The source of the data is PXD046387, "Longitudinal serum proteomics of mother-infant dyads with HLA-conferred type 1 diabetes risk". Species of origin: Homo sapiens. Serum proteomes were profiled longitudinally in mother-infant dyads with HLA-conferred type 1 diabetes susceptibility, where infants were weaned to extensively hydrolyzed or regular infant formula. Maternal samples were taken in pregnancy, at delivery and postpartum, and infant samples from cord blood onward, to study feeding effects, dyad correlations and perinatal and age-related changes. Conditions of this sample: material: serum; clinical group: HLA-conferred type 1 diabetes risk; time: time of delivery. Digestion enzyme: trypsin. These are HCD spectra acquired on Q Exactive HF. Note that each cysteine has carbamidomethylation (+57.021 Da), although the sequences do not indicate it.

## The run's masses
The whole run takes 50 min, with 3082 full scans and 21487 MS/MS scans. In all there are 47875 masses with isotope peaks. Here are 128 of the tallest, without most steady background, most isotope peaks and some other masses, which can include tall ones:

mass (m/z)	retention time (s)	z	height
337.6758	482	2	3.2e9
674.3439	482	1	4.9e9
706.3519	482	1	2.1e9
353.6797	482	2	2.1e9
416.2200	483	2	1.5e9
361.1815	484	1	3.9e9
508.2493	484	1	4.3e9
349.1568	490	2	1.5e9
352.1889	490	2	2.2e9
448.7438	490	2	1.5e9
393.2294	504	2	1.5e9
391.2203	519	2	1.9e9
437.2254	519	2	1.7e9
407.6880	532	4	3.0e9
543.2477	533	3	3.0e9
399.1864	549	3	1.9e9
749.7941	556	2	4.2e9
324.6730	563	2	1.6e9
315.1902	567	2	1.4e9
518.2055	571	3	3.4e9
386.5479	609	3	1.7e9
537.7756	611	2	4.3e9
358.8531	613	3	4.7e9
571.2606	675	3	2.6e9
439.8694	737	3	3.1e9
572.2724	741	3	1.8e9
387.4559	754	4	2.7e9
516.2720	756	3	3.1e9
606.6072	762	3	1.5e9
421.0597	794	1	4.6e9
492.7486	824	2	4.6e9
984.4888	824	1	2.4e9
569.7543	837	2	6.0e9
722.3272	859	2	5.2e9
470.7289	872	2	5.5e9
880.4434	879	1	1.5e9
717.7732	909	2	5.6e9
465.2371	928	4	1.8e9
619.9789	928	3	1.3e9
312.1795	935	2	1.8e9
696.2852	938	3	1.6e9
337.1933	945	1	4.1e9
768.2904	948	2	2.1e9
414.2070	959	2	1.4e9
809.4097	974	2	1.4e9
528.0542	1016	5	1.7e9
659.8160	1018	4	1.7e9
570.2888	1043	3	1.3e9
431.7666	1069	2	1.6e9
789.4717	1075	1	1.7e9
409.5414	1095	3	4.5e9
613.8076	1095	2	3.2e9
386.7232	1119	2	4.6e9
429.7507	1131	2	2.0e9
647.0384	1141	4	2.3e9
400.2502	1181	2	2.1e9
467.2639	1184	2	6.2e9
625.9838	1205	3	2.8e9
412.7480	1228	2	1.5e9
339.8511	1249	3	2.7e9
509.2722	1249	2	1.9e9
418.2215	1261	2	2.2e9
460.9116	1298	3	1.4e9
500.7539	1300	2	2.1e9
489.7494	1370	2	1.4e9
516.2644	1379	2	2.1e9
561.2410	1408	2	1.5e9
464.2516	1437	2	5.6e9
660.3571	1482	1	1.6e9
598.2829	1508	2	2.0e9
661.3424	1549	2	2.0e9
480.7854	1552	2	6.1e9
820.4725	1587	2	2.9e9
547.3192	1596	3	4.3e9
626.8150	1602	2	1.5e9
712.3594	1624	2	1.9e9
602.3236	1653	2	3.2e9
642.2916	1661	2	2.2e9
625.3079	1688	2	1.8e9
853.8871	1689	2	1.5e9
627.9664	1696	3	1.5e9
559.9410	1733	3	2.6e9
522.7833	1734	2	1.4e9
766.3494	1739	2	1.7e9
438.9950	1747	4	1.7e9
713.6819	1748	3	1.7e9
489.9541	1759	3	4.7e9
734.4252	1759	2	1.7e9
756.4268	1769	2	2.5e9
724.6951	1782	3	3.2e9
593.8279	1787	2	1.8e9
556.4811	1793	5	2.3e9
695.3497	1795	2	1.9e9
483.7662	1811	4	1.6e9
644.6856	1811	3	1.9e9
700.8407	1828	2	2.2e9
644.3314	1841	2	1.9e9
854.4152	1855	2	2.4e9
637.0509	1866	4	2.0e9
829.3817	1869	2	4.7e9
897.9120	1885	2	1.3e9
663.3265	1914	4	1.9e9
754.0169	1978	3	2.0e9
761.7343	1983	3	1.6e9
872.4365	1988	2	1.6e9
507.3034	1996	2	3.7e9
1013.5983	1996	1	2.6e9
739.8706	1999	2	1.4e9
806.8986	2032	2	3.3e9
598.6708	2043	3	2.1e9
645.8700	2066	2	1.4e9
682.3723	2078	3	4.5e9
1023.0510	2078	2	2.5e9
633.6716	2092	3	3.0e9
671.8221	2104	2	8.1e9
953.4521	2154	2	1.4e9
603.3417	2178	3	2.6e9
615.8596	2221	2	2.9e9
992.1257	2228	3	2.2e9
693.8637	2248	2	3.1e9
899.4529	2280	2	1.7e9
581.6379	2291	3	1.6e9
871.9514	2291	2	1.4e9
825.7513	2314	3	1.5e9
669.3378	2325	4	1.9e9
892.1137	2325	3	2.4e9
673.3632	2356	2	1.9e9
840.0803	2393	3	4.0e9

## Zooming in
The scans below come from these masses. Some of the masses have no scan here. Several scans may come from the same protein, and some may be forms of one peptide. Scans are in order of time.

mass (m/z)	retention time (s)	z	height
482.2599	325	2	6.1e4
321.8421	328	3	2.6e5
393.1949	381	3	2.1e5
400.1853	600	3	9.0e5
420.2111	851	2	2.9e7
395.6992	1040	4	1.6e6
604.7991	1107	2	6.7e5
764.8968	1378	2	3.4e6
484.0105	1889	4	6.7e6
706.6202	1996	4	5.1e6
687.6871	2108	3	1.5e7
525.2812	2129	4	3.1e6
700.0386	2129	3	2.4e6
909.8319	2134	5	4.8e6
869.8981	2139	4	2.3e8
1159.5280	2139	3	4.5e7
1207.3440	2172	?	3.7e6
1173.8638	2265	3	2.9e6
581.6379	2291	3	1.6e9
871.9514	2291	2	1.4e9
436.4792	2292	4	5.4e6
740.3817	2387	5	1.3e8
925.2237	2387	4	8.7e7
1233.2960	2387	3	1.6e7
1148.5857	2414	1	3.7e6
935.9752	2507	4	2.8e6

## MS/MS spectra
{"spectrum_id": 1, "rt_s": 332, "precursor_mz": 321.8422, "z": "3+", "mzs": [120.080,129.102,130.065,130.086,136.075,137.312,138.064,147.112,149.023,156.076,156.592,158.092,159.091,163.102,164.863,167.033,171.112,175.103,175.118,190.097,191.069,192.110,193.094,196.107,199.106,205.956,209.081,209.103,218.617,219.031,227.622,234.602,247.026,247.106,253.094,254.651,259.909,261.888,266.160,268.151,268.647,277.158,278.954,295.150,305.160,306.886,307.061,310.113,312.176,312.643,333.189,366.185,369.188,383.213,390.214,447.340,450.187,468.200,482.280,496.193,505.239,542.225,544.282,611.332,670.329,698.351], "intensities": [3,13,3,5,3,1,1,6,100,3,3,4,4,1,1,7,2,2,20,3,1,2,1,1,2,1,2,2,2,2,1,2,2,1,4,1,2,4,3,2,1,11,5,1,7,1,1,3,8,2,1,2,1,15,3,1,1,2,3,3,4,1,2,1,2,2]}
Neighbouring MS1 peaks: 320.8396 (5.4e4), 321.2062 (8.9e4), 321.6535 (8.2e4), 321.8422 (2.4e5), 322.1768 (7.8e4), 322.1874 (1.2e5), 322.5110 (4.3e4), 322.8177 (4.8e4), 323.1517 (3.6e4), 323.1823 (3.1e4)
Match: HKSEVAHR (0.99)
From: Albumin (ALB, P02768)
Identified fragments: 175.118 y1+; 383.213 y3+; 312.176 y2+; 158.092 y1-NH3+; 266.160 b2+; 482.280 y4+; 156.592 y2++; 698.351 y6+; 366.185 y3-NH3+; 192.110 y3++; 295.150 y2-NH3+

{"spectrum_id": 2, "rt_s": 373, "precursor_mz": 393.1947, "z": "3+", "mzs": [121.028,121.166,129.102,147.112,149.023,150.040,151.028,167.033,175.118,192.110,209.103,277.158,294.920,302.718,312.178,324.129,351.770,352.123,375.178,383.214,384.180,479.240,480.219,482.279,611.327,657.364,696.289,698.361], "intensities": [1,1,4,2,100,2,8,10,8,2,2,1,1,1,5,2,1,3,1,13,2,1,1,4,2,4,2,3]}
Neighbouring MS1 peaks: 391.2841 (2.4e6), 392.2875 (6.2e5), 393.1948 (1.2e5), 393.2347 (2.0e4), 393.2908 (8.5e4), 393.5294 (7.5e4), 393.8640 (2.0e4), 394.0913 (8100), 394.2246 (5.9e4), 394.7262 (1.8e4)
Relative to scan 1, this peptide measures about 214.06 Da heavier. The peaks in common include scan 1's y1+, y2+, y3+, y3++, y4+ and y6+. Shifted by that mass: that scan's b2+ to 480.219 (b4+ here).
Match: (+27.99)-DAHKSEVAHR (0.75); or DAHK(+27.99)SEVAHR (0.05)
Positional isomers that this scan does not fully resolve.
From: Albumin (ALB, P02768)
Identified fragments for the first candidate: 383.214 y3+; 175.118 y1+; 312.178 y2+; 482.279 y4+; 698.361 y6+; 352.123 b3+; 696.289 b6+; 192.110 y3++; 324.129 a3+; 611.327 y5+; 480.219 b4+

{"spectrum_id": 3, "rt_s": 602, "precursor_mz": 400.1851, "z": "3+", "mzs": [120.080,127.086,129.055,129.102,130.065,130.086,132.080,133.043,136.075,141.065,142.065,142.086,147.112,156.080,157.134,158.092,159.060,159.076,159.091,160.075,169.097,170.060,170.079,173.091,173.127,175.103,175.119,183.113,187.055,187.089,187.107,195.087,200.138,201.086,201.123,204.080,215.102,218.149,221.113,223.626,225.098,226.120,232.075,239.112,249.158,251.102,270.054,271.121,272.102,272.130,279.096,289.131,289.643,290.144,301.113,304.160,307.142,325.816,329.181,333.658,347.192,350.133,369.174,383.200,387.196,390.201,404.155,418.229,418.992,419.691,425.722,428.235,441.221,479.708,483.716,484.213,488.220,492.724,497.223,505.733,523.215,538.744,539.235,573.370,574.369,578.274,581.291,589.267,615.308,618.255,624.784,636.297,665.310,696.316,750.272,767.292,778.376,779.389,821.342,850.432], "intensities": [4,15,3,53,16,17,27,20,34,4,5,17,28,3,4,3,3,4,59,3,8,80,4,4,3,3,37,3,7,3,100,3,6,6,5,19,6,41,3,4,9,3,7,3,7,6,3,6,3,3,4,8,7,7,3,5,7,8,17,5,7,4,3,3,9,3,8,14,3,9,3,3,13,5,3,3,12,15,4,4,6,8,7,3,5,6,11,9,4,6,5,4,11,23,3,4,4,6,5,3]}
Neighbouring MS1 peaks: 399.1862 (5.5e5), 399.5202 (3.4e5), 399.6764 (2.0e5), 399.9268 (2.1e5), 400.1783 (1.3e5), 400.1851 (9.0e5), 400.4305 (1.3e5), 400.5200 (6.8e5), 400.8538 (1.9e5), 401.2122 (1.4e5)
Match: DVCKN(+0.98)YAEAK (0.99)
From: Albumin (ALB, P02768)
Identified fragments: 187.107 a2+; 129.102 y1-H2O+; 218.149 y2+; 136.075 imm(Y); 147.112 y1+; 696.316 y6+; 133.043 imm(C(cam)); 329.181 y3-H2O+; 130.086 y1-NH3+; 492.724 y8++; 418.229 y4+; 581.291 y5+; 347.192 y3+; 215.102 b2+; 618.255 b5+; 200.138 y2-H2O+; 201.123 y2-NH3+; 350.133 int N(+0.98)YA; 484.213 y8-NH3++; 483.716 y8-H2O++

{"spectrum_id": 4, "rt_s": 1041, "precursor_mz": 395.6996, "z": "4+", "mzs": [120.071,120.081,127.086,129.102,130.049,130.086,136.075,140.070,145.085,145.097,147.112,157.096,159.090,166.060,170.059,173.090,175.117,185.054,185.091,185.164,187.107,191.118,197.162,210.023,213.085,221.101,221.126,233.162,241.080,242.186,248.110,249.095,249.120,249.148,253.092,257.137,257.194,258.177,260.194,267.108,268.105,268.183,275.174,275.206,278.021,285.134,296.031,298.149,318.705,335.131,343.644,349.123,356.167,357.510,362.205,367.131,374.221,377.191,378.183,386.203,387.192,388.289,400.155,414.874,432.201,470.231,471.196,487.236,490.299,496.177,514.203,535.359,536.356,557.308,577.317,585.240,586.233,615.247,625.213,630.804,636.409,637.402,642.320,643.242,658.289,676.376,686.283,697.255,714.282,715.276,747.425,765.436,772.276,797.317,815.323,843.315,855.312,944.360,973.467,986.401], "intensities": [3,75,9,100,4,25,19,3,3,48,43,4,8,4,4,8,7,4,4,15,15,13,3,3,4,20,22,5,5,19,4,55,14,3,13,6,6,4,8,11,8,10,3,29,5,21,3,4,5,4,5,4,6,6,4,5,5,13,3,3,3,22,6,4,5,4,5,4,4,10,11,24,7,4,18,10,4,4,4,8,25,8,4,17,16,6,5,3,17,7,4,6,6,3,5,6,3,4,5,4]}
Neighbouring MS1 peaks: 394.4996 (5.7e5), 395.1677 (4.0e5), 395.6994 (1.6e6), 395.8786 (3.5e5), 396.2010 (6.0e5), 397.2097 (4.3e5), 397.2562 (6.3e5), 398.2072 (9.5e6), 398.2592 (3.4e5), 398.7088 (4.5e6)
Match: TAFHDNEETFLKK (0.99)
From: Albumin (ALB, P02768)
Identified fragments: 129.102 y1-H2O+; 120.081 imm(F); 145.097 a2+; 147.112 y1+; 275.206 y2+; 636.409 y5+; 130.086 y1-NH3+; 535.359 y4+; 388.289 y3+; 658.289 a6+; 514.203 b9-H2O++; 496.177 int HDNE; 268.183 y4++; 630.804 y10++; 173.090 b2+; 257.194 y2-H2O+; 765.436 y6+; 356.167 int AFH; 815.323 b7+; 343.644 b6++; 367.131 int HDN; 318.705 y5++; 471.196 int AFHD; 374.221 y6-H2O++; 686.283 b6+; 335.131 b6-NH3++; 944.360 b8+; 747.425 y6-H2O+; 490.299 int TFLK; 362.205 int TFL; 258.177 y2-NH3+; 797.317 b7-H2O+

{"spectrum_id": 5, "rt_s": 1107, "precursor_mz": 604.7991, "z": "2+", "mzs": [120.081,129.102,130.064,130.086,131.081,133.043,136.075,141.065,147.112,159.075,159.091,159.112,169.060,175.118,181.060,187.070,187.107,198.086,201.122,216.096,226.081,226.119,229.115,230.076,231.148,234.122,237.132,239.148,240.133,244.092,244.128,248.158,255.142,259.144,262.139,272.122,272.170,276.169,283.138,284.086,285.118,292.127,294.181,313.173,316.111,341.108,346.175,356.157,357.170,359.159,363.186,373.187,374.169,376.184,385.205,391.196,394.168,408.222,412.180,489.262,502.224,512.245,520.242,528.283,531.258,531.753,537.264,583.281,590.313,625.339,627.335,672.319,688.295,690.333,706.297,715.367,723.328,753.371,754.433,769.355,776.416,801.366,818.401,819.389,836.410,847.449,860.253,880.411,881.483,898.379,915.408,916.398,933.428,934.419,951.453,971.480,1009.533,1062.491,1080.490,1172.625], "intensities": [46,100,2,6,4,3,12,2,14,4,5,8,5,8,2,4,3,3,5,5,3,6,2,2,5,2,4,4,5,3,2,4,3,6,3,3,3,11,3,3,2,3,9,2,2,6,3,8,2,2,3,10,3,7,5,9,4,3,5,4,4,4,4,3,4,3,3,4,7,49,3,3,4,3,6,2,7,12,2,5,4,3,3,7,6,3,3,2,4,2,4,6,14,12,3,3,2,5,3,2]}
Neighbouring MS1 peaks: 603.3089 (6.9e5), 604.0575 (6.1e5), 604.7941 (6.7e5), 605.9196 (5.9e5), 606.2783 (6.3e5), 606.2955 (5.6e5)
Match: unassigned

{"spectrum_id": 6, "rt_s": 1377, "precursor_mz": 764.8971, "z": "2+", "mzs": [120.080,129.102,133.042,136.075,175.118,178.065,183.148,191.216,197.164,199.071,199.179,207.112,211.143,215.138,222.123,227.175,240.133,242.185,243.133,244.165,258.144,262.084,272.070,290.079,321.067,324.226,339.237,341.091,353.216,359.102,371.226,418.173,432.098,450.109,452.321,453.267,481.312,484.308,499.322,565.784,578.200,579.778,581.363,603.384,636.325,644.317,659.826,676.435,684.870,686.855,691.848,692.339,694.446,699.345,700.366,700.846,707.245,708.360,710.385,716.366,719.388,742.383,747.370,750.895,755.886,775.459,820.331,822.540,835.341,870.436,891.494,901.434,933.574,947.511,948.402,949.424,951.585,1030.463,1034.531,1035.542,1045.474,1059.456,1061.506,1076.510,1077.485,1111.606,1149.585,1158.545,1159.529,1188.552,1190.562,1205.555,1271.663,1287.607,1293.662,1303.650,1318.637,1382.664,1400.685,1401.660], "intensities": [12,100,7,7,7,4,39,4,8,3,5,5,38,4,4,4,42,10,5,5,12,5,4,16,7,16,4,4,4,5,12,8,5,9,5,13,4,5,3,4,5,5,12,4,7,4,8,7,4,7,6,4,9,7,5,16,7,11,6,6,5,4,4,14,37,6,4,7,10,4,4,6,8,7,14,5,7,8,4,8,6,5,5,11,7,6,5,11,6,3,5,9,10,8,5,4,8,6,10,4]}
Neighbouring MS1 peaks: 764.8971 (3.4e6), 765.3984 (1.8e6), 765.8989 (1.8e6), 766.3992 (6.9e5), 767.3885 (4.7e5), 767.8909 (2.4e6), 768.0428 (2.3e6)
Match: no peptide assigned

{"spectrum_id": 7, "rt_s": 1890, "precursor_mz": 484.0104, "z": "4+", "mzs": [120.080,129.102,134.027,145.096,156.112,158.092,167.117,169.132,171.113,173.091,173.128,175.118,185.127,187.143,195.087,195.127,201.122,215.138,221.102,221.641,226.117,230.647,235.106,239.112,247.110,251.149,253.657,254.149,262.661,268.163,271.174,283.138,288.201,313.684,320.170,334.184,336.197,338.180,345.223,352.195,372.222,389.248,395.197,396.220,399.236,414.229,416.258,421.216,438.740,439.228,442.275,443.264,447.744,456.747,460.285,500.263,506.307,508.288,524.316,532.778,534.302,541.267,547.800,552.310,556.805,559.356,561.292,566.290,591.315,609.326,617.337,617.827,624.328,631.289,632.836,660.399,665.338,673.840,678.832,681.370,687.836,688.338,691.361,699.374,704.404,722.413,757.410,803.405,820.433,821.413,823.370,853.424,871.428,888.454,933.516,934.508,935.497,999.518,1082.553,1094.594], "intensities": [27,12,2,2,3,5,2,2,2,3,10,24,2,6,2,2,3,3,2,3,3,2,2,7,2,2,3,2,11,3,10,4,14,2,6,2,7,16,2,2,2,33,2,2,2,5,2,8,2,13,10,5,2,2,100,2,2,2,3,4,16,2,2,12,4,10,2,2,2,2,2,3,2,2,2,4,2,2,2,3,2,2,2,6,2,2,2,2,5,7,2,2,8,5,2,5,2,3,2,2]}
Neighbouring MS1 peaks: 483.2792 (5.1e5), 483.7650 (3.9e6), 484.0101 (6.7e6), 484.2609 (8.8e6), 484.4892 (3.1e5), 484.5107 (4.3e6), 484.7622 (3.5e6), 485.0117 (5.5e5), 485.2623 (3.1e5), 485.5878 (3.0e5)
Match: no confident match

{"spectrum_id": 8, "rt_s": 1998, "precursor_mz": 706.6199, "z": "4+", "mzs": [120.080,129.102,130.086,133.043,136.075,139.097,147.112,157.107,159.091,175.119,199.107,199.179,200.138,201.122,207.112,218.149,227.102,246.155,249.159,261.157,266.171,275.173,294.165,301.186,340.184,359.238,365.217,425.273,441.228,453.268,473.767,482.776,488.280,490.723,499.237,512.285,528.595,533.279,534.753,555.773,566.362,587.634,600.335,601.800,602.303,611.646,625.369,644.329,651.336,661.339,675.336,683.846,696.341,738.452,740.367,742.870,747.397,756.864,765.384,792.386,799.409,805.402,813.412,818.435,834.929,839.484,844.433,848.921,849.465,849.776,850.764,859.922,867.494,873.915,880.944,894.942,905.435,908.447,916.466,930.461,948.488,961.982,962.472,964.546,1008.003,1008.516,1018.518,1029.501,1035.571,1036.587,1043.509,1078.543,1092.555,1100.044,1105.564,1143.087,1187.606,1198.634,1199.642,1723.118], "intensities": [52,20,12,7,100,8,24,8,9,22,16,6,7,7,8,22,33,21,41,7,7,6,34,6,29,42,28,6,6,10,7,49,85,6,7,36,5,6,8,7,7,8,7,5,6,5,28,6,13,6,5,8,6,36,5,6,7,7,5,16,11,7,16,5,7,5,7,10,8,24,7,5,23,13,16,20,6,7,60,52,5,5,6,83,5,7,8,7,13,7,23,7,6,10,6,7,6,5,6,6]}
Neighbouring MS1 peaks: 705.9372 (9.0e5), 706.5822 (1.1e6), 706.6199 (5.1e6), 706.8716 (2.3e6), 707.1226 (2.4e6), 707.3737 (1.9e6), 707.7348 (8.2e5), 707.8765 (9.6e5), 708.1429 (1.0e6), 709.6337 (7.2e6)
Match: YLYEIARRHP(+15.99)YFYAPELLFFAK (0.45); or YLYEIARRH(+15.99)PYFYAPELLFFAK (0.20)
Positional isomers that this scan does not fully resolve.
From: Albumin (ALB, P02768), if the peptide is right
Identified fragments for the first candidate: 136.075 imm(Y); 964.546 y8+; 120.080 imm(F); 930.461 b14++; 482.776 y8++; 249.159 a2+; 738.452 y6+; 512.285 y4+; 294.165 int RH; 227.102 int PE; 340.184 int PEL; 625.369 y5+; 365.217 y3+; 147.112 y1+; 849.776 y20+++; 867.494 y7+; 1043.509 b16++; 218.149 y2+; 129.102 y1-H2O+; 894.942 b13++; 199.107 int PE-CO; 813.412 b12++; 130.086 y1-NH3+; 1100.044 b17++; 453.268 int PELL; 600.335 int PELLF; 200.138 y2-H2O+; 266.171 int RH-CO; 473.767 y8-H2O++; 201.122 y2-NH3+; 261.157 int LF

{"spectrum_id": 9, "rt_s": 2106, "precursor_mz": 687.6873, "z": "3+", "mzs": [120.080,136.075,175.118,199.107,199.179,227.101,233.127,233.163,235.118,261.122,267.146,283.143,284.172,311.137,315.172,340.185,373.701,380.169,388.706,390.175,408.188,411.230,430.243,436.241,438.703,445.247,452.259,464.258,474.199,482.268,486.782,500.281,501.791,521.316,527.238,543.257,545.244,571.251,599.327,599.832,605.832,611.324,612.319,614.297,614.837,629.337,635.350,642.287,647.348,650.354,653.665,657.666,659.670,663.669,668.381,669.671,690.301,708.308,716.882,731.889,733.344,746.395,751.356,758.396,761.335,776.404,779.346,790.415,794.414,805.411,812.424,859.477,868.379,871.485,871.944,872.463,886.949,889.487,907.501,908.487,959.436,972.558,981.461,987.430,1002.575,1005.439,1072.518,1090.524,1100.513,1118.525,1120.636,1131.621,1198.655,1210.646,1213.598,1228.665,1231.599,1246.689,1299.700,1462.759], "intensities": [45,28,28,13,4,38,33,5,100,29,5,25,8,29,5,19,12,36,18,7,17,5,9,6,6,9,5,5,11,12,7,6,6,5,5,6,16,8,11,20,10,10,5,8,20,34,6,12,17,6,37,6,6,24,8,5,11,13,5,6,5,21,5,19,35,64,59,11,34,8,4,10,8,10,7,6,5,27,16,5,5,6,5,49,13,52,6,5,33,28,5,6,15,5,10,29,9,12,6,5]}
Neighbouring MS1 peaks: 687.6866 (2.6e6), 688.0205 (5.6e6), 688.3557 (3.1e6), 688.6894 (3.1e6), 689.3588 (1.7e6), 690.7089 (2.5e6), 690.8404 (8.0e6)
Match: HPYFYAPELLFFAK(+162.05)R (0.90)
From: Albumin (ALB, P02768)
Identified fragments: 235.118 b2+; 779.346 b6+; 1005.439 b8+; 987.430 b8-H2O+; 120.080 imm(F); 380.169 b3-H2O+; 761.335 b6-H2O+; 1100.513 b9-H2O+; 1118.525 b9+; 175.118 y1+; 136.075 imm(Y); 340.185 int PEL; 408.188 int PYF; 545.244 b4+; 708.308 b5+; 642.287 int PYFYA; 474.199 int YFY; 690.301 b5-H2O+; 1213.598 b10-H2O+; 1231.599 b10+; 571.251 int PYFY; 390.175 b6++; 438.703 b7++; 751.356 a6+; 1090.524 a9+; 527.238 b4-H2O+

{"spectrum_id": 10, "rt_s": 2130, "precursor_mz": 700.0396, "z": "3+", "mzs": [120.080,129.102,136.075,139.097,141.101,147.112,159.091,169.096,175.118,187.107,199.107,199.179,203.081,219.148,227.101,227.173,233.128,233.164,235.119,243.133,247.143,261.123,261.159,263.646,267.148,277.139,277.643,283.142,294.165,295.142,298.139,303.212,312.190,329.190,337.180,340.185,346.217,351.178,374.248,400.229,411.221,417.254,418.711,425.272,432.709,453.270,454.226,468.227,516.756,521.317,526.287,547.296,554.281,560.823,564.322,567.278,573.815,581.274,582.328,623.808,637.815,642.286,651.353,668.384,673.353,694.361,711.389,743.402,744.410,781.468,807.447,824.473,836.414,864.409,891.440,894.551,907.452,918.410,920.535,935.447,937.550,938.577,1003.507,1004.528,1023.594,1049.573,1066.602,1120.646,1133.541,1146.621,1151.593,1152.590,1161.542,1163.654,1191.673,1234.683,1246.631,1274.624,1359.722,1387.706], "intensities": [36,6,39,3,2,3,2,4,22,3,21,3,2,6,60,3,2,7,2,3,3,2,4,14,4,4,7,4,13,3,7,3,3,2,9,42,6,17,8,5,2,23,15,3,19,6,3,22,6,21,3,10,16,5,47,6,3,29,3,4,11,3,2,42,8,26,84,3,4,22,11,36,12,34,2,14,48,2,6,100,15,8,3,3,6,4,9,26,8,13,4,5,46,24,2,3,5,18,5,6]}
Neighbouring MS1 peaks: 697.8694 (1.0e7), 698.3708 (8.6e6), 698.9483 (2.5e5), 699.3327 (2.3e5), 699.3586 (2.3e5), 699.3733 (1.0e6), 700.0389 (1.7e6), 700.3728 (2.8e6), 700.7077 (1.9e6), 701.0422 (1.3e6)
Match: RHPYFYAPELLFFAK(+43.01)R (0.90)
From: Albumin (ALB, P02768)
Identified fragments: 935.447 b7+; 711.389 y5+; 227.101 int PE; 907.452 a7+; 564.322 y4+; 1161.542 b9+; 340.185 int PEL; 136.075 imm(Y); 120.080 imm(F); 824.473 y6+; 864.409 b6+; 581.274 b9++; 694.361 b11++; 1163.654 y9+; 417.254 y3+; 468.227 b7++; 175.118 y1+; 199.107 int PE-CO; 432.709 b6++; 1274.624 b10+; 351.178 b5++; 554.281 b4+; 937.550 y7+; 1146.621 y9-NH3+; 294.165 b2+; 836.414 a6+; 807.447 y6-NH3+; 637.815 b10++; 547.296 y4-NH3+; 1066.602 y8+; 1133.541 a9+; 277.643 b4++; 298.139 int APE; 233.164 int LF-CO; 346.217 y2+; 1387.706 b11+; 453.270 int PELL; 920.535 y7-NH3+; 516.756 b8++; 1246.631 a10+; 400.229 y3-NH3+; 1049.573 y8-NH3+; 267.148 int FF-CO; 277.139 b2-NH3+; 261.159 int LF; 169.096 int AP; 199.179 int LL-CO; 227.173 int LL; 573.815 y9-NH3++; 582.328 y9++; 526.287 a4+; 187.107 b3-H2O++; 243.133 int EL; 295.142 int FF; 1234.683 y10+; 642.286 int PYFYA; 233.128 int PY-CO; 141.101 int AP-CO; 235.119 int HP; 261.123 int PY; 411.221 int APEL; 329.190 y2-NH3+

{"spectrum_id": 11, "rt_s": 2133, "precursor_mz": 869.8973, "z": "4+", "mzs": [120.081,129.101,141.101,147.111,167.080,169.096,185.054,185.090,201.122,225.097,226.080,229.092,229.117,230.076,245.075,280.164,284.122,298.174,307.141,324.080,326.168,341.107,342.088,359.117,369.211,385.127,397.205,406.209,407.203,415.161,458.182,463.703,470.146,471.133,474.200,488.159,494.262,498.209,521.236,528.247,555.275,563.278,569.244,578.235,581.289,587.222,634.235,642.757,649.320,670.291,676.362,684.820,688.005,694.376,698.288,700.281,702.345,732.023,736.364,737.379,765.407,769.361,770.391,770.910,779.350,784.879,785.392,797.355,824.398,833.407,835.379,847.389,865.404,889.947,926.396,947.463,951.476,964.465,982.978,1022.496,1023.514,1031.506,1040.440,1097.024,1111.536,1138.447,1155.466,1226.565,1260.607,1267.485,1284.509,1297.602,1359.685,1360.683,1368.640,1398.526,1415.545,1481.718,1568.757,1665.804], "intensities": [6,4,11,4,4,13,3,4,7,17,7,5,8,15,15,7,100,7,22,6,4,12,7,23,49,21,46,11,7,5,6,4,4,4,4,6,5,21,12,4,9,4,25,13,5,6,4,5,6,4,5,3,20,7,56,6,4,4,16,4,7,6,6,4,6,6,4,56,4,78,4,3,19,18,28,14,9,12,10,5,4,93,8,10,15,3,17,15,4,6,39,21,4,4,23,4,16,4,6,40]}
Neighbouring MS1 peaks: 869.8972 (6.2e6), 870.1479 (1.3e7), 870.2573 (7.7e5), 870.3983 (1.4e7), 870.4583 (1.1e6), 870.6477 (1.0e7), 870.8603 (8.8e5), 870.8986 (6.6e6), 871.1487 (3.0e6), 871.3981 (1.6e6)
Match: SHCIAEVENDEMPADLPSLAADFVESKDVCK (0.99)
From: Albumin (ALB, P02768)
Identified fragments: 284.122 int PAD; 1031.506 y19++; 833.407 y15++; 797.355 b7+; 698.288 b6+; 369.211 int PSLA; 397.205 int PADL; 1665.804 y15+; 1284.509 b11+; 926.396 b8+; 569.244 b5+; 1368.640 y12+; 359.117 int END; 307.141 y2+; 1297.602 y11+; 385.127 b3+; 498.209 b4+; 688.005 y19+++; 865.404 y7+; 889.947 y16++; 225.097 b2+; 1155.466 b10+; 736.364 y6+; 1415.545 b12+; 1111.536 y9+; 245.075 int DE; 1226.565 y10+; 230.076 int ND; 947.463 y17++; 169.096 int PA; 578.235 b10++; 964.465 y8+; 521.236 y4+; 341.107 int END-H2O; 141.101 int PA-CO; 406.209 y3+; 982.978 y18++; 1097.024 y20++; 555.275 int PSLAAD; 1040.440 b9+; 229.117 int EV; 201.122 int SL; 280.164 int LPS-H2O; 298.174 int LPS; 120.081 imm(F); 488.159 int ENDE; 458.182 int VEND; 1267.485 b11-NH3+; 1568.757 y14+; 779.350 b7-H2O+; 784.879 y14++; 769.361 a7+; 581.289 int PADLPS; 642.757 b11++; 1022.496 y19-H2O++; 415.161 int MPAD; 167.080 int PS-H2O; 1481.718 y13+; 670.291 a6+; 185.090 int PS; 824.398 y15-H2O++; 474.200 int CIAE; 1398.526 b12-NH3+; 129.101 y1-H2O+; 463.703 b8++; 326.168 int DLP; 147.111 y1+; 684.820 y12++; 1138.447 b10-NH3+; 847.389 y7-H2O+

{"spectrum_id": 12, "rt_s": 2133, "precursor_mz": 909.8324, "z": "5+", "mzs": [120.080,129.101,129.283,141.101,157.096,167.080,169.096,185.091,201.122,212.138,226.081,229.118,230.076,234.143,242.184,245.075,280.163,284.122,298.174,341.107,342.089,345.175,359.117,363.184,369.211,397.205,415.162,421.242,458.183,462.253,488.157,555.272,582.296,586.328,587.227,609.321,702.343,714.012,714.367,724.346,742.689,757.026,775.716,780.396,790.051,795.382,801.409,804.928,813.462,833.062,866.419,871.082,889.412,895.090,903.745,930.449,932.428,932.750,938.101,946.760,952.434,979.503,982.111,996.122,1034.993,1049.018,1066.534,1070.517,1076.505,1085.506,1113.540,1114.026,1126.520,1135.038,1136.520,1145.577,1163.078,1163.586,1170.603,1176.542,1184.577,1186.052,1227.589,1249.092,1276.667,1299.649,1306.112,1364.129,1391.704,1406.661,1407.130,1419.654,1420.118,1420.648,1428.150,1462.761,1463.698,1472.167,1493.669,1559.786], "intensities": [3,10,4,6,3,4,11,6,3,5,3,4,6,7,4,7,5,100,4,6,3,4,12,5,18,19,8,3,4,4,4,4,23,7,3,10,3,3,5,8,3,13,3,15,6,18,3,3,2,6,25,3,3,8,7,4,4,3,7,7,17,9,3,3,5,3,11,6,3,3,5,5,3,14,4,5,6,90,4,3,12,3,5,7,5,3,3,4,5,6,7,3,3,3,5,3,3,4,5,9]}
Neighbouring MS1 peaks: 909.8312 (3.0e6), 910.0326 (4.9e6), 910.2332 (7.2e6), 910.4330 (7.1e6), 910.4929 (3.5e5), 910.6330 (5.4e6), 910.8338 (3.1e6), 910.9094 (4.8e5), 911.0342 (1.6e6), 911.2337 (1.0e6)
Match: LKECCEKPLLEK(+43.01)SHCIAEVENDEMPADLPSLAADFVESK (0.35); or (+43.01)-LKECCEKPLLEKSHCIAEVENDEMPADLPSLAADFVESK (0.25); or LKECCEK(+43.01)PLLEKSHCIAEVENDEMPADLPSLAADFVESK (0.10); or LK(+43.01)ECCEKPLLEKSHCIAEVENDEMPADLPSLAADFVESK (0.10)
Positional isomers that this scan does not fully resolve.
From: Albumin (ALB, P02768)
Identified fragments for the first candidate: 284.122 int PAD; 1163.586 y11+; 866.419 y8+; 582.296 y11++; 397.205 int PADL; 795.382 y7+; 369.211 int PSLA; 952.434 b23+++; 780.396 y15++; 1135.038 b18++; 757.026 b18+++; 1184.577 b19++; 359.117 int END; 169.096 int PA; 1066.534 y10+; 609.321 y5+; 129.101 y1-H2O+; 1559.786 y15+; 979.503 y9+; 724.346 y6+; 415.162 int MPAD; 1249.092 b20++; 234.143 y2+; 245.075 int DE; 833.062 b20+++; 341.107 int END-H2O; 1070.517 b17++; 185.091 int PS; 141.101 int PA-CO; 790.051 b19+++; 230.076 int ND; 1493.669 b24++; 1034.993 b16++; 1276.667 y12+; 1391.704 y13+; 363.184 y3+; 1428.150 b23++; 280.163 int LPS-H2O; 1145.577 y11-H2O+; 167.080 int PS-H2O; 345.175 y3-H2O+; 462.253 y4+; 298.174 int LPS; 458.183 int VEND; 229.118 int EV; 488.157 int ENDE; 242.184 b2+; 555.272 int PSLAAD; 201.122 int SL; 714.012 b17+++; 871.082 b21+++; 120.080 imm(F); 1306.112 b21++; 1126.520 b18-NH3++; 157.096 int PS-CO; 996.122 b24+++

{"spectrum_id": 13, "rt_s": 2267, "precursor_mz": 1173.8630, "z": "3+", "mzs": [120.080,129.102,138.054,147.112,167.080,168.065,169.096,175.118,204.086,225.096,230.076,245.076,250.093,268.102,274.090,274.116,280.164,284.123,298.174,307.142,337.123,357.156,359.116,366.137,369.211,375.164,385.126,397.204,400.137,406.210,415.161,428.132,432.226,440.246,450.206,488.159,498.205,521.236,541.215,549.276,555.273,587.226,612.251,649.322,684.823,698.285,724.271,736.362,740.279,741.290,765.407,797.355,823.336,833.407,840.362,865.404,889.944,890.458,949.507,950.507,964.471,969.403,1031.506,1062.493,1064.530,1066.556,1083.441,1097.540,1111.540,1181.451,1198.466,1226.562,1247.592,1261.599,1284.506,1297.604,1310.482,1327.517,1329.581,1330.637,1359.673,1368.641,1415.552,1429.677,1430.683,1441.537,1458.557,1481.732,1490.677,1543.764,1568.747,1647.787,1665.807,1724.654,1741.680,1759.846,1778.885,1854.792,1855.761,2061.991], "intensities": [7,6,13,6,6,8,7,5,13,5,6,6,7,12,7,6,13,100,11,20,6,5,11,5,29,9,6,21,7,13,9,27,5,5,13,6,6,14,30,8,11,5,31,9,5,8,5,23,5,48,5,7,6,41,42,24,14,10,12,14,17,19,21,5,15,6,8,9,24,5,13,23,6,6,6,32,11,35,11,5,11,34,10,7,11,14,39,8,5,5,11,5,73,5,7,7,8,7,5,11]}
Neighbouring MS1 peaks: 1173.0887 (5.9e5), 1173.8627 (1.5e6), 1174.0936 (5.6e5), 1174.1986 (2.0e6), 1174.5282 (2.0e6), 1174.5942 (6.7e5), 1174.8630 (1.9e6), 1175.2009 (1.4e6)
Relative to scan 11, the neutral mass is about 43.01 Da heavier. Shared peaks include scan 11's y12+, y12++, y13+, y14+, y15+, y15++, y16++ and y19++. Shifted by that mass: scan 11's b2+ to 268.102, b3+ to 428.132, b4+ to 541.215, b5+ to 612.251, b6+ to 741.290.
Match: (+43.01)-SHCIAEVENDEMPADLPSLAADFVESKDVCK (0.85)
From: Albumin (ALB, P02768)
Identified fragments: 284.123 int PAD; 1665.807 y15+; 741.290 b6+; 840.362 b7+; 833.407 y15++; 1458.557 b12+; 1327.517 b11+; 1368.641 y12+; 1297.604 y11+; 612.251 b5+; 541.215 b4+; 369.211 int PSLA; 428.132 b3+; 1111.540 y9+; 865.404 y7+; 1226.562 y10+; 736.362 y6+; 397.204 int PADL; 1031.506 y19++; 307.142 y2+; 969.403 b8+; 964.471 y8+; 889.944 y16++; 1441.537 b12-NH3+; 521.236 y4+; 406.210 y3+; 1198.466 b10+; 280.164 int LPS-H2O; 268.102 b2+; 298.174 int LPS; 1310.482 b11-NH3+; 359.116 int END; 2061.991 y19+; 1568.747 y14+; 555.273 int PSLAAD; 415.161 int MPAD; 649.322 y5+; 1481.732 y13+; 1083.441 b9+; 1778.885 y16+; 1741.680 b15+; 120.080 imm(F); 250.093 b2-H2O+; 169.096 int PA; 400.137 a3+; 129.102 y1-H2O+; 488.159 int ENDE; 245.076 int DE; 230.076 int ND; 147.112 y1+; 684.823 y12++; 1647.787 y15-H2O+; 440.246 int PSLAA; 1724.654 b15-NH3+; 1181.451 b10-NH3+

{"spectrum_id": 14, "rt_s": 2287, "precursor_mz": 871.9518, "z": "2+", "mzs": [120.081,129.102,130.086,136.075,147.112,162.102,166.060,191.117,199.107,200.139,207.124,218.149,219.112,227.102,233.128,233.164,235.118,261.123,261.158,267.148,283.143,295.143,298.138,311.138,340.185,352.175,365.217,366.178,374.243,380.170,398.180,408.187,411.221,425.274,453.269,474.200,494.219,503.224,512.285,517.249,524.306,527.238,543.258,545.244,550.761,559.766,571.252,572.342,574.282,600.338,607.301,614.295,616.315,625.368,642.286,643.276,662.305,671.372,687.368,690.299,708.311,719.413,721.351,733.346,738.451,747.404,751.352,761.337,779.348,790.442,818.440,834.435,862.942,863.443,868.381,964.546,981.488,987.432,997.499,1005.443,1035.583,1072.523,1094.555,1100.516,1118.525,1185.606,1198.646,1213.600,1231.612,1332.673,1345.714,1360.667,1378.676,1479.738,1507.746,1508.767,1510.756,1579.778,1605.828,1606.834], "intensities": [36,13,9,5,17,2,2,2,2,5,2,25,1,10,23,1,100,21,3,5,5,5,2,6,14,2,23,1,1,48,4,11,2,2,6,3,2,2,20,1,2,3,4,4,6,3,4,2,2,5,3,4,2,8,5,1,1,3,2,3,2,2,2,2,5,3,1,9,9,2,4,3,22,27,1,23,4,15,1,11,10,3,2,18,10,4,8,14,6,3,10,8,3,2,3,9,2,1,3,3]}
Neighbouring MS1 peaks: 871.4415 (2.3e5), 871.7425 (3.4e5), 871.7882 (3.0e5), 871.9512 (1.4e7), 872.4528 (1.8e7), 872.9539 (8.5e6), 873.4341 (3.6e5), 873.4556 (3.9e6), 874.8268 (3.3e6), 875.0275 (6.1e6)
Compared with scan 9, the neutral mass is about 318.15 Da lighter. Shared peaks include that scan's b2+, b4+, b5+, b6+, b8+, b9+ and b10+.
Match: HPYFYAPELLFFAK (0.99)
From: Albumin (ALB, P02768)
Identified fragments: 235.118 b2+; 380.170 b3-H2O+; 120.081 imm(F); 863.443 prec-H2O++ M+1; 218.149 y2+; 964.546 y8+; 365.217 y3+; 233.128 int PY-CO; 862.942 prec-H2O++; 261.123 int PY; 512.285 y4+; 1100.516 b9-H2O+; 147.112 y1+; 987.432 b8-H2O+; 1213.600 b10-H2O+; 340.185 int PEL; 129.102 y1-H2O+; 408.187 int PYF; 1005.443 b8+; 227.102 int PE; 1035.583 y9+; 1118.525 b9+; 1345.714 y11+; 130.086 y1-NH3+; 779.348 b6+; 1508.767 y12+; 761.337 b6-H2O+; 625.368 y5+; 1198.646 y10+; 1360.667 b11-H2O+; 453.269 int PELL; 1231.612 b10+; 550.761 b9-H2O++; 311.138 int YF; 642.286 int PYFYA; 295.143 int FF; 738.451 y6+; 136.075 imm(Y); 283.143 int YF-CO; 200.139 y2-H2O+; 600.338 int PELLF; 267.148 int FF-CO; 545.244 b4+; 398.180 b3+; 571.252 int PYFY; 559.766 b9++; 1606.834 y13+ M+1; 474.200 int YFY; 607.301 b10-H2O++; 747.404 int PELLFF; 690.299 b5-H2O+; 1378.676 b11+; 261.158 int LF; 1605.828 y13+; 1507.746 b12-H2O+; 527.238 b4-H2O+; 503.224 b8++; 494.219 b8-H2O++; 411.221 int APEL; 708.311 b5+; 207.124 a2+; 191.117 int FA-CO; 298.138 int APE; 616.315 b10++; 199.107 int PE-CO; 374.243 int LLF; 751.352 a6+; 366.178 int FFA; 233.164 int LF-CO; 219.112 int FA

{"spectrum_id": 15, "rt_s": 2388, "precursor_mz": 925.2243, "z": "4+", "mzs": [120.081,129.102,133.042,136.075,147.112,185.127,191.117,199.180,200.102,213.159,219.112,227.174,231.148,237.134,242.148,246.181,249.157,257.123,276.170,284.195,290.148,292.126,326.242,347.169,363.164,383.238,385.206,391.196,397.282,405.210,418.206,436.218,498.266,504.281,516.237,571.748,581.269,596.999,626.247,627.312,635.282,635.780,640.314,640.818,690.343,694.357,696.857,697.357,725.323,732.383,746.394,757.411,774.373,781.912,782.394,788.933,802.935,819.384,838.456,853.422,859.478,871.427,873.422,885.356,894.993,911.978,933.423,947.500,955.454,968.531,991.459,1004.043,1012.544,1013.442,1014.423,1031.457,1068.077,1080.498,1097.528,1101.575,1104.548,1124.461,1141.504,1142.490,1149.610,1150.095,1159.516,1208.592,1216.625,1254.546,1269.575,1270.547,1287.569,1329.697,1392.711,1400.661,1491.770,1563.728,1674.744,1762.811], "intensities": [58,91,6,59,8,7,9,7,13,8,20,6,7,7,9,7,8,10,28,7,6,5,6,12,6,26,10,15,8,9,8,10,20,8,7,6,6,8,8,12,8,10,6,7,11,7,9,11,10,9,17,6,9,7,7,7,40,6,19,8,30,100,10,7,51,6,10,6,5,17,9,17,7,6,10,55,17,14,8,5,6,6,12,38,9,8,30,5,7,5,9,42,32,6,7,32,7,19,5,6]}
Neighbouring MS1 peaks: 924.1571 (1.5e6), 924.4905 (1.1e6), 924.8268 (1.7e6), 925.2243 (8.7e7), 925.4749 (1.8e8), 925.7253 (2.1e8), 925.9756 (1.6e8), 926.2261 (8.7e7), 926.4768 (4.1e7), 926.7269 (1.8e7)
Match: FKDLGEENFKALVLIAFAQYLQQCPFEDHVK (0.99)
From: Albumin (ALB, P02768)
Identified fragments: 871.427 y7+; 129.102 y1-H2O+; 136.075 imm(Y); 120.081 imm(F); 1031.457 y8+; 894.993 b16++; 1270.547 y10-NH3+; 802.935 b14++; 1142.490 y9-NH3+; 1287.569 y10+; 1400.661 y11+; 859.478 b15++; 1159.516 y9+; 276.170 b2+; 383.238 y3+; 498.266 y4+; 219.112 int AF; 1563.728 y12+; 746.394 b13++; 1068.077 b19++; 968.531 b17++; 1004.043 b18++; 391.196 b3+; 1080.498 b9+; 200.102 int AQ; 627.312 y5+; 347.169 int FAQ; 1141.504 y9-H2O+; 697.357 b12++ M+1; 690.343 b6+; 436.218 y7++; 725.323 int PFEDHV; 933.423 b8+; 257.123 int QQ; 635.780 y10-NH3++; 1014.423 y8-NH3+; 191.117 int AF-CO; 405.210 int QYL; 696.857 b12++; 1269.575 y10-H2O+; 242.148 int LQ; 774.373 y6+; 1149.610 b20++; 596.999 b16+++; 418.206 int AFAQ; 397.282 int ALVL; 635.282 y10-H2O++; 213.159 int LV; 504.281 b4+; 853.422 y7-H2O+; 147.112 y1+; 1491.770 b13+; 284.195 int ALV; 185.127 int AL; 516.237 y8++; 246.181 y2+; 199.180 int LI-CO; 640.818 b11++ M+1; 237.134 int HV; 1392.711 b12+; 290.148 int AFA; 1013.442 y8-H2O+; 133.042 imm(C(cam)); 1762.811 y14+; 819.384 b7+; 363.164 int AQY; 571.748 y9-NH3++; 227.174 int LI; 640.314 b11++; 326.242 int LVL; 1208.592 b10+; 955.454 y15++; 292.126 int QY; 1674.744 y13-NH3+

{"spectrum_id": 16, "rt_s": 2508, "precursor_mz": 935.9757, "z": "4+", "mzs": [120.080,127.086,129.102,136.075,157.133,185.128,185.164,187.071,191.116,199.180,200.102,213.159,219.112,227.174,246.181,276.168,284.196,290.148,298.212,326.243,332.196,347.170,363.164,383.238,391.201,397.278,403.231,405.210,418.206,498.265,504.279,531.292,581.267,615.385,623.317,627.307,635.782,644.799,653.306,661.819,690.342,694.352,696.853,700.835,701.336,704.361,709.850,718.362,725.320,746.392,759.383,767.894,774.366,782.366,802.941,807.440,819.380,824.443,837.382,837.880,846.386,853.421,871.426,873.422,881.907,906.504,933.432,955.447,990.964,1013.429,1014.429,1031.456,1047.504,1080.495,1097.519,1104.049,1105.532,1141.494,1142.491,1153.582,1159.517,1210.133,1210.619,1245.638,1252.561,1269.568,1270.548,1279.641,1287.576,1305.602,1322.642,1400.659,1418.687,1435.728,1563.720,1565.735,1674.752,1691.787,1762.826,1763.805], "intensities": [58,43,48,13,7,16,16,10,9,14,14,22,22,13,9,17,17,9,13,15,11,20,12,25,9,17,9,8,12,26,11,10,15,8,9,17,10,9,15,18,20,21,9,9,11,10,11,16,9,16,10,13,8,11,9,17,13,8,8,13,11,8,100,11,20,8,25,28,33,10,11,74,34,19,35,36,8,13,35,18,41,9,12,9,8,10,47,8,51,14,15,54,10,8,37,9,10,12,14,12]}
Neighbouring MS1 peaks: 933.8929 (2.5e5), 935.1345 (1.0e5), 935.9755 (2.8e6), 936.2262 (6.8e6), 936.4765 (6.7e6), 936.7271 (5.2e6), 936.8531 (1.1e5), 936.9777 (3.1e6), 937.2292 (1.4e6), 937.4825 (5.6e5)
Against scan 15, the neutral mass is about 43.01 Da heavier. Shared peaks include that scan's y7+, y8+, y9+, y10+, y11+, y12+, y14+ and y15++. Shifted by that mass, divided by the ion's charge: that scan's b11++ to 661.819, b12+ to 1435.728, b12++ to 718.362, b13++ to 767.894, b14++ to 824.443.
Match: FKDLGEENFK(+43.01)ALVLIAFAQYLQQCPFEDHVK (0.90)
From: Albumin (ALB, P02768)
Identified fragments: 871.426 y7+; 1031.456 y8+; 120.080 imm(F); 1400.659 y11+; 1287.576 y10+; 129.102 y1-H2O+; 1270.548 y10-NH3+; 1159.517 y9+; 1563.720 y12+; 1104.049 y18++; 1142.491 y9-NH3+; 1047.504 y17++; 990.964 y16++; 955.447 y15++; 498.265 y4+; 383.238 y3+; 933.432 b8+; 213.159 int LV; 219.112 int AF; 690.342 b6+; 347.170 int FAQ; 881.907 y14++; 1080.495 b9+; 1153.582 y19++; 661.819 b11++; 397.278 int ALVL; 276.168 b2+; 284.196 int ALV; 627.307 y5+; 718.362 b12++; 185.128 int AL; 185.164 int LV-CO; 1322.642 b11+; 653.306 b11-NH3++; 326.243 int LVL; 199.180 int LI-CO; 1762.826 y14+; 200.102 int AQ; 1305.602 b11-NH3+; 819.380 b7+; 767.894 b13++; 136.075 imm(Y); 227.174 int LI; 837.880 y13-NH3++; 1141.494 y9-H2O+; 298.212 int LIA; 363.164 int AQY; 1691.787 y13+; 418.206 int AFAQ; 709.850 b12-NH3++; 1014.429 y8-NH3+; 701.336 y11++ M+1; 782.366 y12++; 846.386 y13++; 504.279 b4+; 332.196 int IAF; 635.782 y10-NH3++; 187.071 int GE; 759.383 b13-NH3++; 1674.752 y13-NH3+; 1269.568 y10-H2O+; 1418.687 b12-NH3+; 1210.133 y20++; 391.201 b3+; 246.181 y2+; 403.231 int IAFA; 1245.638 y21++; 700.835 y11++; 191.116 int AF-CO; 725.320 int PFEDHV; 290.148 int AFA; 837.382 y13-H2O++; 774.366 y6+; 853.421 y7-H2O+; 1435.728 b12+; 824.443 b14++; 405.210 int QYL; 157.133 int AL-CO

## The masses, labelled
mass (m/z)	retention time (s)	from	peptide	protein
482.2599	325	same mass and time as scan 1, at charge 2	HKSEVAHR	ALB
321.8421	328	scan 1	HKSEVAHR	ALB
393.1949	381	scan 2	(+27.99)-DAHKSEVAHR (site uncertain)	ALB
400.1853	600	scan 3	DVCKN(+0.98)YAEAK	ALB
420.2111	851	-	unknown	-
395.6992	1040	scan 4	TAFHDNEETFLKK	ALB
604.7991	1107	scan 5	unknown	-
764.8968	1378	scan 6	unknown	-
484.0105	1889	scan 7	unknown	-
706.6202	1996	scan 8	YLYEIARRHP(+15.99)YFYAPELLFFAK (only a guess)	ALB, if the peptide is right
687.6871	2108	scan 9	HPYFYAPELLFFAK(+162.05)R	ALB
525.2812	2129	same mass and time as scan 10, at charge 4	RHPYFYAPELLFFAK(+43.01)R	ALB
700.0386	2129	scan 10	RHPYFYAPELLFFAK(+43.01)R	ALB
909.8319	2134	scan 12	LKECCEKPLLEK(+43.01)SHCIAEVENDEMPADLPSLAADFVESK (site uncertain)	ALB
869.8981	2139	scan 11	SHCIAEVENDEMPADLPSLAADFVESKDVCK	ALB
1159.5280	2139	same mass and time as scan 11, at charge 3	SHCIAEVENDEMPADLPSLAADFVESKDVCK	ALB
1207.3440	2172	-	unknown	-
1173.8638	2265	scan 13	(+43.01)-SHCIAEVENDEMPADLPSLAADFVESKDVCK	ALB
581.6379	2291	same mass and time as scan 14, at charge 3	HPYFYAPELLFFAK	ALB
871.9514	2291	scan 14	HPYFYAPELLFFAK	ALB
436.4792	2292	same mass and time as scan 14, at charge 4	HPYFYAPELLFFAK	ALB
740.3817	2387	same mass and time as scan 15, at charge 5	FKDLGEENFKALVLIAFAQYLQQCPFEDHVK	ALB
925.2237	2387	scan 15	FKDLGEENFKALVLIAFAQYLQQCPFEDHVK	ALB
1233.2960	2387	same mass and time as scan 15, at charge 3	FKDLGEENFKALVLIAFAQYLQQCPFEDHVK	ALB
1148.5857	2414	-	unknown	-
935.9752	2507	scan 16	FKDLGEENFK(+43.01)ALVLIAFAQYLQQCPFEDHVK	ALB

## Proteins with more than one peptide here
- Scans 1, 2, 3, 4, 9, 10, 11, 12, 13, 14, 15 and 16: 10 peptides of Albumin (ALB, P02768). These scans cover residues 25-65, 149-161, 169-184 and 299-347 of its 609 residues. Scan 8 may belong here too.